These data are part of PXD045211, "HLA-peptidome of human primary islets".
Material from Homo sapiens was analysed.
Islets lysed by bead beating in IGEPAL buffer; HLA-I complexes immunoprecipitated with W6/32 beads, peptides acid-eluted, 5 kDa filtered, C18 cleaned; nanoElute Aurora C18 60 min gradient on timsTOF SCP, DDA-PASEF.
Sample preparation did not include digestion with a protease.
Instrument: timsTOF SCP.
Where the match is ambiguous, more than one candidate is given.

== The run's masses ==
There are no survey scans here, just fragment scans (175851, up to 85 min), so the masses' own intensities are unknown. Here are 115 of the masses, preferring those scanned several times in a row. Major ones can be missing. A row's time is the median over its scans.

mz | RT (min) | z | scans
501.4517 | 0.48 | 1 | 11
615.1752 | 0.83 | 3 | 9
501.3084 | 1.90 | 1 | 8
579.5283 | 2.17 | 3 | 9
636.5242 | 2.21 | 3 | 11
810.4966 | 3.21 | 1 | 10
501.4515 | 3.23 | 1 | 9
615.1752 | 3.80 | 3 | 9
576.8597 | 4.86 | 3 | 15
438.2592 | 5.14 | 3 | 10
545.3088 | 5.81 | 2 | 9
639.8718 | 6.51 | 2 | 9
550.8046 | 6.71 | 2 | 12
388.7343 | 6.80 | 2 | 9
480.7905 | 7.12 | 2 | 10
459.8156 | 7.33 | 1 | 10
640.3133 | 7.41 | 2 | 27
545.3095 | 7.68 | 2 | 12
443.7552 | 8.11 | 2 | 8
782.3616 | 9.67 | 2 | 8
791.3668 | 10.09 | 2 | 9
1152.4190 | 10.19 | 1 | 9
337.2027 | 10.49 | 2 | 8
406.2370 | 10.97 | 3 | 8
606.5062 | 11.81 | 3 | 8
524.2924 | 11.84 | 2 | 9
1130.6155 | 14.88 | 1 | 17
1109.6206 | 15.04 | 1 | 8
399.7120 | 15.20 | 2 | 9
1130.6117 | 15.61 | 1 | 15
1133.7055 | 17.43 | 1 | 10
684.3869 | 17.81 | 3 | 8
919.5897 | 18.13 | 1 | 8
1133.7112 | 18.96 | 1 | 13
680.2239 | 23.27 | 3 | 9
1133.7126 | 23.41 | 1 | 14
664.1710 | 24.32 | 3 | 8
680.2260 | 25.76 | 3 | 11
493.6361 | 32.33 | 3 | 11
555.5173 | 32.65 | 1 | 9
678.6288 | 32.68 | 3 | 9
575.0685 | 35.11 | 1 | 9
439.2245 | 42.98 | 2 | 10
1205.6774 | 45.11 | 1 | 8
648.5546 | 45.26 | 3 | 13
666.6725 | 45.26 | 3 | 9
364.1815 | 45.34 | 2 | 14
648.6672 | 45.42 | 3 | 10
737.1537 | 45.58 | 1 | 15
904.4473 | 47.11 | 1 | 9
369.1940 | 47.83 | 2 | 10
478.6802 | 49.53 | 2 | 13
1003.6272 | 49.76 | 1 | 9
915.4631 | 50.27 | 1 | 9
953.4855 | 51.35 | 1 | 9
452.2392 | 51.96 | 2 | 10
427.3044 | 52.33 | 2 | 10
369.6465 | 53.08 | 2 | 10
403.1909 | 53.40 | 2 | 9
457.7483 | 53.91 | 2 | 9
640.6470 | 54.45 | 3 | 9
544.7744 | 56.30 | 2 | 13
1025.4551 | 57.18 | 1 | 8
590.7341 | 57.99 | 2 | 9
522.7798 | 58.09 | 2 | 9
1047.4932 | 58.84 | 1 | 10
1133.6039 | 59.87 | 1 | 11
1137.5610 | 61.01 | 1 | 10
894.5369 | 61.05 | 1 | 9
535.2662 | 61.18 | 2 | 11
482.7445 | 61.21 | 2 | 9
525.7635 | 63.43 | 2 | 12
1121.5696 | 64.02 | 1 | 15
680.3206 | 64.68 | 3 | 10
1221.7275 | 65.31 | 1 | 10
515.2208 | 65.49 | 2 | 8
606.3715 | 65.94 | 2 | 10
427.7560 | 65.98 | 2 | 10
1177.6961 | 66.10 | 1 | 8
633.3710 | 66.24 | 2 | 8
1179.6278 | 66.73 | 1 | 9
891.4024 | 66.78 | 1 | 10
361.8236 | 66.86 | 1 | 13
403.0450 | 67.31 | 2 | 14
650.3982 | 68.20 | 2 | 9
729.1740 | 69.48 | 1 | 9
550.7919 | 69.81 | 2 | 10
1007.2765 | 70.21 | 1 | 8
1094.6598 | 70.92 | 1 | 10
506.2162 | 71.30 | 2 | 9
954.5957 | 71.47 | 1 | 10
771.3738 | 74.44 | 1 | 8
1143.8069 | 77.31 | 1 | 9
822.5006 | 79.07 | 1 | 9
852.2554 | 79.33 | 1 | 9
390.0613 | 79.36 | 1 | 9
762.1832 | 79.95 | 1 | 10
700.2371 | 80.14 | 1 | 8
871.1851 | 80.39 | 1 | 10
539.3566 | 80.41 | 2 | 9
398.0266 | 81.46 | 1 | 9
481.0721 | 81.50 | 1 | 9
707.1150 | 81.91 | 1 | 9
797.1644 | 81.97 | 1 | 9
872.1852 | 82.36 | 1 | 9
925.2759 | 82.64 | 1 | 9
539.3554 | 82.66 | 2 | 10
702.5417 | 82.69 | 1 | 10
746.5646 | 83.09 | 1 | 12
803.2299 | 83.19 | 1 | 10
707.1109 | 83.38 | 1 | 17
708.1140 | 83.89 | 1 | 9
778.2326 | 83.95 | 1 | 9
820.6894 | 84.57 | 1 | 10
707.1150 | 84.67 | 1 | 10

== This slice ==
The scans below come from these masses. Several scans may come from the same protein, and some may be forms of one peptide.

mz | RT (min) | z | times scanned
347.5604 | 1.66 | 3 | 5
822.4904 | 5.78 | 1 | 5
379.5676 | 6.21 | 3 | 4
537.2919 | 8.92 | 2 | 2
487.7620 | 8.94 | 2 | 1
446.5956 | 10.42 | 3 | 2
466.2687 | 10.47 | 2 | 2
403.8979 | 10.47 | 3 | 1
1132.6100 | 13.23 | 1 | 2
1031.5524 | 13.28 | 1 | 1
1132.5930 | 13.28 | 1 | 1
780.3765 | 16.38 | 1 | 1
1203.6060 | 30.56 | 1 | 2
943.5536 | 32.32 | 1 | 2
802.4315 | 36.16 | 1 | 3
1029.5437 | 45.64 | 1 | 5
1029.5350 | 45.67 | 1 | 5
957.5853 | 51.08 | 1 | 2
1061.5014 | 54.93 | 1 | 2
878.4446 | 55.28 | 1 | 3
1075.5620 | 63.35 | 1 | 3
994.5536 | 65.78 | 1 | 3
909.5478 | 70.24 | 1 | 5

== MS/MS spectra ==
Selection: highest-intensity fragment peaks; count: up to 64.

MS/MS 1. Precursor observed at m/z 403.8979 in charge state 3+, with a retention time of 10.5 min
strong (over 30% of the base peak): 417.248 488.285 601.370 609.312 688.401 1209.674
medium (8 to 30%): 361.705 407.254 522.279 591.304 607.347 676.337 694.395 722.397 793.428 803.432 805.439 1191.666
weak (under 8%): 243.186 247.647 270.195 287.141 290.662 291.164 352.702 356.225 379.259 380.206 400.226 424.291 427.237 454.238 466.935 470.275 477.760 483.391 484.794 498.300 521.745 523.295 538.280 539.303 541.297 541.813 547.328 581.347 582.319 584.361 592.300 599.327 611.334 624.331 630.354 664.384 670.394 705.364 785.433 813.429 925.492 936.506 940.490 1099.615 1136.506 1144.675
Peptide call: RLHDSLAIER 99%
Identified fragments: b2 (270.195), y2-NH3 (287.141), b6-H2O^2+ (352.702), b6^2+ (361.705), a3 (379.259), y3-NH3 (400.226), b3 (407.254), y3 (417.248), y4-H2O (470.275), y4 (488.285), b4 (522.279), b5-H2O (591.304), b5-H2O iso1 (592.300), y5 (601.370), b5 (609.312), y6-H2O (670.394), y6 (688.401), a6 (694.395), b6-NH3 (705.364), b6 (722.397), b7 (793.428), y7 (803.432), y8 (940.490), prec (1209.674)

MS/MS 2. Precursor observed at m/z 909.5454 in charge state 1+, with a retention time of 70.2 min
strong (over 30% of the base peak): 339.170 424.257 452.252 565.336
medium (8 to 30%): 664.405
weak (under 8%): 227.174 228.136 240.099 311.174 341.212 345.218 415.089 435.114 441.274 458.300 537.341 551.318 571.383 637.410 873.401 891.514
Peptide call: [Gln->pyro-Glu]-QQVILVQV 99%
Identified fragments: int(IL) (227.174), y2-H2O (228.136), b2 (240.099), a3 (311.174), b3 (339.170), y3 (345.218), a4 (424.257), y4-NH3 (441.274), b4 (452.252), y4 (458.300), a5 (537.341), b5 (565.336), y5 (571.383), b6 (664.405)

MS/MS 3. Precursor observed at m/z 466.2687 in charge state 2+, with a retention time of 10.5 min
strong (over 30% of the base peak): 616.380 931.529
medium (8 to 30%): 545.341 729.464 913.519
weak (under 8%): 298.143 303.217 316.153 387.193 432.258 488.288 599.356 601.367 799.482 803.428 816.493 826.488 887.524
Peptide call: DSLAIERK 99%
Identified fragments: b3-H2O (298.143), y2 (303.217), b3 (316.153), b4 (387.193), y3 (432.258), y4 (545.341), y5-NH3 (599.356), y5 (616.380), y6 (729.464), y7-NH3 (799.482), y7 (816.493), prec (931.529)

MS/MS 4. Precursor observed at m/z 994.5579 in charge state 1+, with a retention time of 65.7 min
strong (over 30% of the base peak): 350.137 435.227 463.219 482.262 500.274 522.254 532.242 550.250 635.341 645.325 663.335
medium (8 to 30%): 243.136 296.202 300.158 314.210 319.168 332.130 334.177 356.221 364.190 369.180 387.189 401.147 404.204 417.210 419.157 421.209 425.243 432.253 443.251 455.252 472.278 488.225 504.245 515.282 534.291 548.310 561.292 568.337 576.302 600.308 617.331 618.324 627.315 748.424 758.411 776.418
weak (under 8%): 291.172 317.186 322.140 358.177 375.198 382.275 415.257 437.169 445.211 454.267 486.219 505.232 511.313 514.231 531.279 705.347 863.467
Peptide call: SLIEGYISL 80%; alternatively SLIEGYISI 20%
Identified fragments under the best match: int(IEG) (300.158), b3 (314.210), int(EGY-H2O) (332.130), int(GYI) (334.177), int(EGY) (350.137), int(LIE) (356.221), int(YIS) (364.190), a4 (415.257), int(GYIS) (421.209), b4-H2O (425.243), b4 (443.251), int(IEGY) (463.219), a5 (472.278), b5-H2O (482.262), b5 (500.274), y5-H2O (534.291), a6 (635.341), b6-H2O (645.325), b6 (663.335), a7 (748.424), b7-H2O (758.411), b7 (776.418), b8 (863.467)

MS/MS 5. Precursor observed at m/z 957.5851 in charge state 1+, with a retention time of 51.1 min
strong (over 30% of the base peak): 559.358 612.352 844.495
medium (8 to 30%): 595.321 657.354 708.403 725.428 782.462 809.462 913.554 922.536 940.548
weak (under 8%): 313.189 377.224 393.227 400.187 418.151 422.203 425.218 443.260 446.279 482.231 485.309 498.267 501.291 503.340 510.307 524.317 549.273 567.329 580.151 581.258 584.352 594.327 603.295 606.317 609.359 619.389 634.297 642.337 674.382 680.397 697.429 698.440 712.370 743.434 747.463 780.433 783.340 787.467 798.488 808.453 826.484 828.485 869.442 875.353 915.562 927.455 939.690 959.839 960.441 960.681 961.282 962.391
Peptide call: GLIDGRLTI 98%
Identified fragments: y4-NH3 (485.309), y5 (559.358), a6 (584.352), b6-H2O (594.327), b6-NH3 (595.321), b6 (612.352), y6-NH3 (657.354), y6 (674.382), a7 (697.429), b7-NH3 (708.403), b7 (725.428), y7 (787.467), a8 (798.488), b8-H2O (808.453), b8-NH3 (809.462), b8 (826.484), prec-NH3 (940.548)

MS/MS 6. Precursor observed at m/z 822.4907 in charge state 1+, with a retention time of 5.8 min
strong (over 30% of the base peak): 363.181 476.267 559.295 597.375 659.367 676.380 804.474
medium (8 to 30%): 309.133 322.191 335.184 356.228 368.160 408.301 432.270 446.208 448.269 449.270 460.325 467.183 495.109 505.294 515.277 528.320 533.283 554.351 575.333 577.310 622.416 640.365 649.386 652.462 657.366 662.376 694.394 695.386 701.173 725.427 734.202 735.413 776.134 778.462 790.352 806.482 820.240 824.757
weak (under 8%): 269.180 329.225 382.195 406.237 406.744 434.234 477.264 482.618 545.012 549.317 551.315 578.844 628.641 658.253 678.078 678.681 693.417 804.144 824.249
Peptide call: PGAHLTVK 99%
Identified fragments: int(AHL) (322.191), y3-H2O (329.225), a4 (335.184), b4 (363.181), a5 (448.269), y4 (460.325), b5 (476.267), b5 iso1 (477.264), a6 (549.317), b6-H2O (559.295), b6 (577.310), y5 (597.375), b7 (676.380), y7 (725.427), prec-H2O (804.474)

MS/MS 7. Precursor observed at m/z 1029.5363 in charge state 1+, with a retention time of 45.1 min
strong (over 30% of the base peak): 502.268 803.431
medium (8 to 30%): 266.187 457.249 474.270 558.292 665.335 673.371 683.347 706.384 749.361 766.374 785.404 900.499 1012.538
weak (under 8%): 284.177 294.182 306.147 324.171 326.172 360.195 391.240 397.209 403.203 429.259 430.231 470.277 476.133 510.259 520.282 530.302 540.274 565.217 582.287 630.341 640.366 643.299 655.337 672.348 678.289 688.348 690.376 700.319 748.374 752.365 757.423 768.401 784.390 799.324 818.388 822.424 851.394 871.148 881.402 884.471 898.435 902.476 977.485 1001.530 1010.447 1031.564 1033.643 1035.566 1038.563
Peptide call: EPPPVYTNL 99%
Identified fragments: int(PPV) (294.182), int(PVY) (360.195), int(PPPV) (391.240), b4-H2O (403.203), int(PPVY) (457.249), b5-H2O (502.268), y4 (510.259), b5 (520.282), int(PPVYT) (558.292), b6-H2O (665.335), int(PPVYTN) (672.348), b6 (683.347), y6 (706.384), b7-H2O (766.374), b7 (784.390), y7 (803.431), b8-NH3 (881.402), b8 (898.435), y8 (900.499)

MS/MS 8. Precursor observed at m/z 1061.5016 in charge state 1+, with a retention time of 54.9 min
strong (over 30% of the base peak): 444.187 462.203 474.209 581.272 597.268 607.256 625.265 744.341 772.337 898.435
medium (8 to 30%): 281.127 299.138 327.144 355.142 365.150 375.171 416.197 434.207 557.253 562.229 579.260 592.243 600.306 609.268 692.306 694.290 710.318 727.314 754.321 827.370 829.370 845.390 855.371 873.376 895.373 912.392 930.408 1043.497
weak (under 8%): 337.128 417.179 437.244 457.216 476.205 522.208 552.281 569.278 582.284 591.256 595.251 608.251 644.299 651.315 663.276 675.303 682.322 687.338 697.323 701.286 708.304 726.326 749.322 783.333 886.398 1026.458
Peptide call: YPNSYFTGL 99%
Identified fragments: int(PNS-H2O) (281.127), int(PNS) (299.138), int(NSY) (365.150), b3 (375.171), a4 (434.207), y4 (437.244), b4-H2O (444.187), b4 (462.203), a5 (597.268), y5 (600.306), b5-H2O (607.256), b5-H2O iso1 (608.251), int(PNSYF) (609.268), b5 (625.265), y6 (687.338), int(PNSYFT) (710.318), a6 (744.341), b6-H2O (754.321), b6 (772.337), a7 (845.390), b7-H2O (855.371), b7 (873.376), y8 (898.435), b8-H2O (912.392), b8 (930.408), prec-H2O (1043.497)

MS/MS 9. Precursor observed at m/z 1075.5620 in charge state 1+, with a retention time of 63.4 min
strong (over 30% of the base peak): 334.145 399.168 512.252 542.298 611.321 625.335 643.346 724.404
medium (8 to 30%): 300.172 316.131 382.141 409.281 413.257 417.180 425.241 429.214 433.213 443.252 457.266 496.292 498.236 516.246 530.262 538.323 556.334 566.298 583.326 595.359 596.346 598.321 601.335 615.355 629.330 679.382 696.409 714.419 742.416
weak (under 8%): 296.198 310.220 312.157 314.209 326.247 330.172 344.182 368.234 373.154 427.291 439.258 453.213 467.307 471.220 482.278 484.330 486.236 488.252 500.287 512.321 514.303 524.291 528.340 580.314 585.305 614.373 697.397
Peptide call: ILWETVPSM 99%
Identified fragments: int(ETV-H2O) (312.157), y3-H2O (316.131), int(ETV) (330.172), y3 (334.145), int(WET-H2O) (399.168), b3 (413.257), int(WET) (417.180), int(LWE) (429.214), y4 (433.213), a4 (514.303), y5-H2O (516.246), b4-H2O (524.291), int(LWET) (530.262), b4 (542.298), a5 (615.355), b5-H2O (625.335), b5 (643.346), a6 (714.419), b6-H2O (724.404), b6 (742.416)

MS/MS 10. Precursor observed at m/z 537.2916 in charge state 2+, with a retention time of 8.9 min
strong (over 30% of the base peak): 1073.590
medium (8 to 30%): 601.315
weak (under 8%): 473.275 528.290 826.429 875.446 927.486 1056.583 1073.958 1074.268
Peptide call: VVMRDPQTK 99%
Identified fragments: y4 (473.275), prec-H2O^2+ (528.290), b5 (601.315), b7 (826.429), y7 (875.446), b8 (927.486), prec (1073.590)

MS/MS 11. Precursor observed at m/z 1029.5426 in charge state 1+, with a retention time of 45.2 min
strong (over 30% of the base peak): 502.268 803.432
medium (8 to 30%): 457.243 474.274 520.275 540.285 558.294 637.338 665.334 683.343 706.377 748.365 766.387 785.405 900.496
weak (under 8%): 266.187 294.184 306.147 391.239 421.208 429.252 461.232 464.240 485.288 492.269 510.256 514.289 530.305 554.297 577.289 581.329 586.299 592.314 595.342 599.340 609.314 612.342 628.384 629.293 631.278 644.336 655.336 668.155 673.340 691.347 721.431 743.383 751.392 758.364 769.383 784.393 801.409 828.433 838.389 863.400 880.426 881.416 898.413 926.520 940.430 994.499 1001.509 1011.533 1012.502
Same precursor as scan 7 and at about the same time. The peaks in common include scan 7's b5, b6, b7, y4, y6, y7 and y8.
Peptide call: EPPPVYTNL 99%
Identified fragments: int(PPV) (294.184), int(PPPV) (391.239), b4 (421.208), int(PPVY) (457.243), b5-H2O (502.268), y4 (510.256), b5 (520.275), int(PPPVY) (554.297), int(PPVYT) (558.294), y5 (609.314), a6 (655.336), b6-H2O (665.334), b6 (683.343), y6 (706.377), b7-H2O (766.387), b7 (784.393), y7-H2O (785.405), y7 (803.432), b8-H2O (880.426), b8-NH3 (881.416), b8 (898.413), y8 (900.496), prec-H2O (1011.533), prec-NH3 (1012.502)

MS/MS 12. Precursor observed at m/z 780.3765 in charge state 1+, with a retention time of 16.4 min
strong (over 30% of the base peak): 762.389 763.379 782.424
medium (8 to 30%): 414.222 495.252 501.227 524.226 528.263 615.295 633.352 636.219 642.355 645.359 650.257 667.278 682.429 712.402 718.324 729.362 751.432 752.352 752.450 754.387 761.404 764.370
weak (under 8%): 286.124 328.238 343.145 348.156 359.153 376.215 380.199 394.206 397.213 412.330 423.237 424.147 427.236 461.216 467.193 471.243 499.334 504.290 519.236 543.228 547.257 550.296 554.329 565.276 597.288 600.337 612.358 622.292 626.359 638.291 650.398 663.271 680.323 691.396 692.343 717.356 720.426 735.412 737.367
Peptide call: GPMKGGSF 95%
Identified fragments: b3 (286.124), b4 (414.222), b5 (471.243), y5 (495.252), b6 (528.263), b7-H2O (597.288), b7 (615.295)

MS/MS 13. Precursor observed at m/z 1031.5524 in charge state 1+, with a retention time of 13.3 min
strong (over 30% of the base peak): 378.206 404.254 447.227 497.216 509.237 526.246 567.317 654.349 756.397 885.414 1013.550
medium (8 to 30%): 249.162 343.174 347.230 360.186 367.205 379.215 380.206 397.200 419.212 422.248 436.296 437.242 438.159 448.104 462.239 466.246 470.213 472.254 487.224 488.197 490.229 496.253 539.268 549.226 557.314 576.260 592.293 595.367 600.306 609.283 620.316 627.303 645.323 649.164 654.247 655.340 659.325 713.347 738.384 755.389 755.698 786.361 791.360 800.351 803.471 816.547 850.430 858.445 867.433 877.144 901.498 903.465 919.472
Peptide call: IYTSYKEK 99%
Identified fragments: a2 (249.162), b3 (378.206), y3 (404.254), b4-H2O (447.227), y4 (567.317), y5 (654.349), b6-H2O (738.384), y6 (755.389), b6 (756.397), b7-H2O (867.433), prec-H2O (1013.550)

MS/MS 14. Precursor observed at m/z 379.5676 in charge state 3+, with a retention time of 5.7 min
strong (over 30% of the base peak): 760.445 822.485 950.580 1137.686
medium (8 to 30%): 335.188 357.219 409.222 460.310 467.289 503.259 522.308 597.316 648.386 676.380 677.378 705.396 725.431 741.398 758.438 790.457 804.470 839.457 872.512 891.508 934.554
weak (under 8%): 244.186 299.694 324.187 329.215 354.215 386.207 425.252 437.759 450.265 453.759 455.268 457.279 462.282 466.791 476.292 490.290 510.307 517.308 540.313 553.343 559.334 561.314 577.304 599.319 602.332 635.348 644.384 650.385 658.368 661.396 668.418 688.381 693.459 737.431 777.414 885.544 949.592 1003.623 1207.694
Compared with scan 6, the neutral mass is about 314.20 Da heavier. Shared peaks include scan 6's y7. Moved by the same mass: scan 6's b4 to 677.378 (b7 here), b5 to 790.457 (b8 here), b6 to 891.508 (b9 here).
Peptide call: SVKPGAHLTVK 99%
Identified fragments: y3-H2O (329.215), y7-H2O^2+ (354.215), y4 (460.310), y9-H2O^2+ (466.791), b6-H2O (522.308), b6 (540.313), int(PGAHLT) (577.304), y6 (668.418), b7 (677.378), y7 (725.431), b8 (790.457), y8-H2O (804.470), y8 (822.485), b9 (891.508), y9 (950.580)

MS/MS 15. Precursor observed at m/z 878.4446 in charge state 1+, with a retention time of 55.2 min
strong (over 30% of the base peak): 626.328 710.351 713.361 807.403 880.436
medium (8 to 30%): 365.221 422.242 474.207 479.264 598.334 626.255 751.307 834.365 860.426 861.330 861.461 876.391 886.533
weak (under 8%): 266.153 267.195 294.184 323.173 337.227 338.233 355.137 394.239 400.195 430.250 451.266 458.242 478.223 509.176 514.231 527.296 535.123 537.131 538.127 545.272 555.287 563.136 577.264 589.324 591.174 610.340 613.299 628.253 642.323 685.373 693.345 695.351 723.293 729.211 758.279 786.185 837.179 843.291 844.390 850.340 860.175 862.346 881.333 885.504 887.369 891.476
Peptide call: APPVGGFSF 99%
Identified fragments: b3 (266.153), int(PPV) (294.184), a4 (337.227), b4 (365.221), y3 (400.195), b5 (422.242), a6 (451.266), int(PVGGF) (458.242), b6 (479.264), y5 (514.231), int(PVGGFS) (545.272), int(PPVGGF) (555.287), a7 (598.334), y6 (613.299), b7 (626.328), a8 (685.373), b8-H2O (695.351), y7 (710.351), b8 (713.361), y8 (807.403), prec-H2O (860.426)

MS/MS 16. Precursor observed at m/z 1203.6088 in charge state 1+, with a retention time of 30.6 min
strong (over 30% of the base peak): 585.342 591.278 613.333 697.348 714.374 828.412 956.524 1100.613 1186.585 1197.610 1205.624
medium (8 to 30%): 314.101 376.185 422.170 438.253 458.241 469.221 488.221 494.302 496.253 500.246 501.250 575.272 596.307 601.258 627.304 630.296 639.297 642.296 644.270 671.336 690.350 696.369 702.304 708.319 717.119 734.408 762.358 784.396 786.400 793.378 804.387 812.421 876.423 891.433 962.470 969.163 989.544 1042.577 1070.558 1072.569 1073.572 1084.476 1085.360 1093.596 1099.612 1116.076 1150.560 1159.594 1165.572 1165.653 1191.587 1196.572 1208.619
Peptide call: LQASNVTNKND 99%
Identified fragments: y3 (376.185), int(TNKN) (458.241), b5-H2O (496.253), a6 (585.342), y5 (591.278), b6-NH3 (596.307), b6 (613.333), y6 (690.350), b7-H2O (696.369), b7-NH3 (697.348), b7 (714.374), y7-H2O (786.400), y7 (804.387), b8 (828.412), y8 (891.433), b9 (956.524), y9 (962.470), a10 (1042.577), b10 (1070.558), prec-NH3 (1186.585)

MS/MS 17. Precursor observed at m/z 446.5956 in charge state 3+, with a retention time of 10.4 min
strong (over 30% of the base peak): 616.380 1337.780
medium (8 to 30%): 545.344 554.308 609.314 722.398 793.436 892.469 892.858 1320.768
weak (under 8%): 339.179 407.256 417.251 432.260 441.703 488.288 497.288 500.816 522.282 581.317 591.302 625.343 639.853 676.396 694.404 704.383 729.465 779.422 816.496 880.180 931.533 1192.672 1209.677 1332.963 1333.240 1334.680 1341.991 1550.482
Against scan 1, this peptide measures about 128.09 Da heavier. The peaks in common include scan 1's b3, b4, b5, b6 and b7. Shifted by that mass: scan 1's y3 to 545.344 (y4 here), y4 to 616.380 (y5 here), y5 to 729.465 (y6 here), y6 to 816.496 (y7 here), y7 to 931.533 (y8 here).
Peptide call: RLHDSLAIERK 99%
Identified fragments: b3 (407.256), y3 (432.260), b4 (522.282), y4 (545.344), a5 (581.317), b5-H2O (591.302), b5 (609.314), y5 (616.380), a6 (694.404), b6-H2O (704.383), b6 (722.398), y6 (729.465), b7 (793.436), y7 (816.496), y8 (931.533), prec (1337.780)

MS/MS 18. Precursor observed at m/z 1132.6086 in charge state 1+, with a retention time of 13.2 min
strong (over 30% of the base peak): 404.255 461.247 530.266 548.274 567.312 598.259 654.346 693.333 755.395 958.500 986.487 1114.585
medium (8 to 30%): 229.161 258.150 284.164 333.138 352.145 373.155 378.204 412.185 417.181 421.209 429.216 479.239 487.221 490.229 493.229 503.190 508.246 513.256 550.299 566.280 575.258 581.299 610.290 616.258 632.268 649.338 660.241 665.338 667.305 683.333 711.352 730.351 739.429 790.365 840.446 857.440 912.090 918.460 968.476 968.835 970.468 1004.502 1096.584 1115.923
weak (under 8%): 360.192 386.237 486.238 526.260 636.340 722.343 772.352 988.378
Relative to scan 13, the neutral mass is about 101.06 Da heavier. Recurring here: scan 13's y3, y4, y5 and y6. Shifted by that mass: scan 13's b6 to 857.440 (b7 here).
Peptide call: TIYTSYKEK 99%
Identified fragments: y2-H2O (258.150), int(YTS) (352.145), b3 (378.204), y3-H2O (386.237), y3 (404.255), int(YKE) (421.209), b4-H2O (461.247), int(SYKE) (508.246), b5-H2O (548.274), y4-NH3 (550.299), b5 (566.280), y4 (567.312), y5-H2O (636.340), y5 (654.346), y6 (755.395), b7 (857.440), y7 (918.460), a8 (958.500), b8-H2O (968.476), b8 (986.487), prec-H2O (1114.585)

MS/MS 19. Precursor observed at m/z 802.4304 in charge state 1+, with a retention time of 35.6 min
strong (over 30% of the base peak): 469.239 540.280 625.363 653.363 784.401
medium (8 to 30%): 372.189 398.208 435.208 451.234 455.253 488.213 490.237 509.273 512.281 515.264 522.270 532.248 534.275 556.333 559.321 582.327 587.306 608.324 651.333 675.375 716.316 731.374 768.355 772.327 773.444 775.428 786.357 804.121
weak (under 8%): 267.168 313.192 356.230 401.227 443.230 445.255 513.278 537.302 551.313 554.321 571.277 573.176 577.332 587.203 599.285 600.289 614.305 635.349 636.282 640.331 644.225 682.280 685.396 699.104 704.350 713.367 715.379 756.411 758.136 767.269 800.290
Peptide call: APTAGAALM 99%
Identified fragments: int(GAAL) (313.192), b5 (398.208), b6-H2O (451.234), b6 (469.239), a7 (512.281), a7 iso1 (513.278), b7-H2O (522.270), b7 (540.280), a8 (625.363), b8-H2O (635.349), b8 (653.363), y8-H2O (713.367), y8 (731.374), prec-H2O (784.401)

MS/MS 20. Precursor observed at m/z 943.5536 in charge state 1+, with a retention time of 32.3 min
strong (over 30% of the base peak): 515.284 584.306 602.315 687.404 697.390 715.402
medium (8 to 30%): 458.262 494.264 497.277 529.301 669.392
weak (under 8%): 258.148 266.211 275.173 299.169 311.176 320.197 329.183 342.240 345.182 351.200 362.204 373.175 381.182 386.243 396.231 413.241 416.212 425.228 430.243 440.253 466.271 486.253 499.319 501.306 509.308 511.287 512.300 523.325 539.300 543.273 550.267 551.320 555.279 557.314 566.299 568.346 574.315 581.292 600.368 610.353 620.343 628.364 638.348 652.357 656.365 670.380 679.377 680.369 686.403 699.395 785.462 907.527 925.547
Peptide call: SVAKESIPL 90%; alternatively KEISGSLIP 10%
Identified fragments under the best match: b3 (258.148), int(AKE-H2O) (311.176), int(AKE) (329.183), y3 (342.240), int(KES) (345.182), b4 (386.243), int(AKES) (416.212), int(KESI) (458.262), b5-H2O (497.277), b5 (515.284), a6 (574.315), b6-H2O (584.306), b6 (602.315), y6-NH3 (669.392), y6 (686.403), a7 (687.404), b7-H2O (697.390), b7 (715.402), prec-H2O (925.547)

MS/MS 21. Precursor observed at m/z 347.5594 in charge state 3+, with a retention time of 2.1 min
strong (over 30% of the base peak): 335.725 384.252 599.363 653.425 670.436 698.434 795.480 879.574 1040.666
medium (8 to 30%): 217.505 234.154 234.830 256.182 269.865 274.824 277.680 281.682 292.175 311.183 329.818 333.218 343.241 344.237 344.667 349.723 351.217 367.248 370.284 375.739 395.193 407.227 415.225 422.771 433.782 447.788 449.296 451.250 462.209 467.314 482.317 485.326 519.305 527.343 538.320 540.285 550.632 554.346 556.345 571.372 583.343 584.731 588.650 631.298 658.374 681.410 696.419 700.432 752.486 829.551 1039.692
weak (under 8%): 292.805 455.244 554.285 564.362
Peptide call: RVKTNVPVK 99%
Identified fragments: b4-H2O^2+ (234.154), b2 (256.182), y3 (343.241), b6^2+ (349.723), b3-NH3 (367.248), y7-H2O^2+ (384.252), y8-H2O^2+ (433.782), b8^2+ (447.788), b4-H2O (467.314), b4 (485.326), y5 (556.345), a5 (571.372), b5 (599.363), a6 (670.436), b6-NH3 (681.410), b6 (698.434), b7 (795.480), prec (1040.666)

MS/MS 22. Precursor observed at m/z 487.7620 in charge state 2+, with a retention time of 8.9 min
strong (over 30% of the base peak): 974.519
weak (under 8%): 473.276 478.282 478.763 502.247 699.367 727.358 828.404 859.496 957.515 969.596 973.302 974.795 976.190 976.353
Compared with scan 10, the neutral mass is about 99.06 Da lighter. The peaks in common include that scan's y4. Moved by the same mass: that scan's b5 to 502.247 (b4 here), b7 to 727.358 (b6 here).
Peptide call: VMRDPQTK 90%
Identified fragments: y4 (473.276), prec-H2O^2+ (478.763), b4 (502.247), a6 (699.367), b6 (727.358), b7 (828.404), prec (974.519)

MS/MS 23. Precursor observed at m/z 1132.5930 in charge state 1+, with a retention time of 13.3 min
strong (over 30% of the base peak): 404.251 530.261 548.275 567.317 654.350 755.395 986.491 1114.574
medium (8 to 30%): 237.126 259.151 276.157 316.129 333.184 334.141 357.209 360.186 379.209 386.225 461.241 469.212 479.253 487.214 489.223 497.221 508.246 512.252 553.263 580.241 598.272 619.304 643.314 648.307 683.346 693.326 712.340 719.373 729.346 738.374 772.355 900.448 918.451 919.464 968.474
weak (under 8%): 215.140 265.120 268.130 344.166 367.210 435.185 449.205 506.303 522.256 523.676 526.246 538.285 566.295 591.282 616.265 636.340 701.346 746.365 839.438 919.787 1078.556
The same precursor as scan 18 and at about the same time. Shared peaks include that scan's b8, y3, y4, y5, y6 and y7.
Peptide call: TIYTSYKEK 99%
Identified fragments: b2 (215.140), int(YT-CO) (237.126), int(YT) (265.120), y2 (276.157), y3 (404.251), b4-H2O (461.241), b4 (479.253), int(SYKE) (508.246), b5-H2O (548.275), y4 (567.317), y5-H2O (636.340), y5 (654.350), a6 (701.346), b6 (729.346), y6-NH3 (738.374), y6 (755.395), b7-H2O (839.438), y7-H2O (900.448), y7 (918.451), b8-H2O (968.474), b8 (986.491), prec-H2O (1114.574)

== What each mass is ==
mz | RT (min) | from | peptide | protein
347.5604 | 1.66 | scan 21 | RVKTNVPVK | RALY
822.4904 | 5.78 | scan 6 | PGAHLTVK | HNRNPA3 (or a close relative)
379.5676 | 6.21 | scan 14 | SVKPGAHLTVK | HNRNPA3
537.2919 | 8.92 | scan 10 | VVMRDPQTK | HNRNPA3
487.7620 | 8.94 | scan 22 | VMRDPQTK | HNRNPA3
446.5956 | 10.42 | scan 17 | RLHDSLAIERK | SPCS2
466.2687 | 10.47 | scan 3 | DSLAIERK | SPCS2
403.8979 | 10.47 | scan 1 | RLHDSLAIER | SPCS2
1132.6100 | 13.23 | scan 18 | TIYTSYKEK | SPCS2
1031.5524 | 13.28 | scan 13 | IYTSYKEK | SPCS2
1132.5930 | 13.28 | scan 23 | TIYTSYKEK | SPCS2
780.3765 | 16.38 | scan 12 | GPMKGGSF | HNRNPA3
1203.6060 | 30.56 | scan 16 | LQASNVTNKND | RALY
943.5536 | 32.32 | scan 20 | SVAKESIPL | CASTOR2
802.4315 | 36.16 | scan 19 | APTAGAALM | ANGPTL4
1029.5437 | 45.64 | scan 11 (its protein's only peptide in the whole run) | EPPPVYTNL | JUNB (rests on one peptide)
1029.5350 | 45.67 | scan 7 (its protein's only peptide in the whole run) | EPPPVYTNL | JUNB (rests on one peptide)
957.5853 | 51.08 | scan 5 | GLIDGRLTI | SPCS2
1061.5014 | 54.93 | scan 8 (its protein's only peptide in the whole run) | YPNSYFTGL | ARIH1 (rests on one peptide)
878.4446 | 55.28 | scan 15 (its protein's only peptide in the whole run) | APPVGGFSF | PSMB7 (rests on one peptide)
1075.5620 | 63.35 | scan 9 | ILWETVPSM | FNDC3B
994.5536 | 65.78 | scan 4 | SLIEGYISL (I or L uncertain) | CASTOR2 (or a close relative)
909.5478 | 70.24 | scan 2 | [Gln->pyro-Glu]-QQVILVQV | FNDC3B (or a close relative)

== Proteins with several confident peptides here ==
- Scans 1, 3, 5, 13, 17, 18 and 23: 6 peptides of Signal peptidase complex subunit 2 (SPCS2, Q15005). These scans cover residues 79-87, 129-137 and 214-224 of its 226 residues.
- Scans 2 and 9: 2 peptides of Fibronectin type III domain-containing protein 3B (FNDC3B, Q53EP0). These scans cover residues 36-43 and 1072-1080 of its 1204 residues. 1 of the peptides could also come from a close relative.
- Scans 4 and 20: 2 peptides of Cytosolic arginine sensor for mTORC1 subunit 2 (CASTOR2, A6NHX0). These scans cover residues 14-22 and 232-240 of its 329 residues. 1 of the peptides could also come from a close relative.
- Scans 6, 10, 12, 14 and 22: 5 peptides of Heterogeneous nuclear ribonucleoprotein A3 (HNRNPA3, P51991). These scans cover residues 65-73, 116-126 and 344-351 of its 378 residues. 1 of the peptides could also come from a close relative.
- Scans 16 and 21: 2 peptides of RNA-binding protein Raly (RALY, Q9UKM9). These scans cover residues 5-15 and 157-165 of its 306 residues.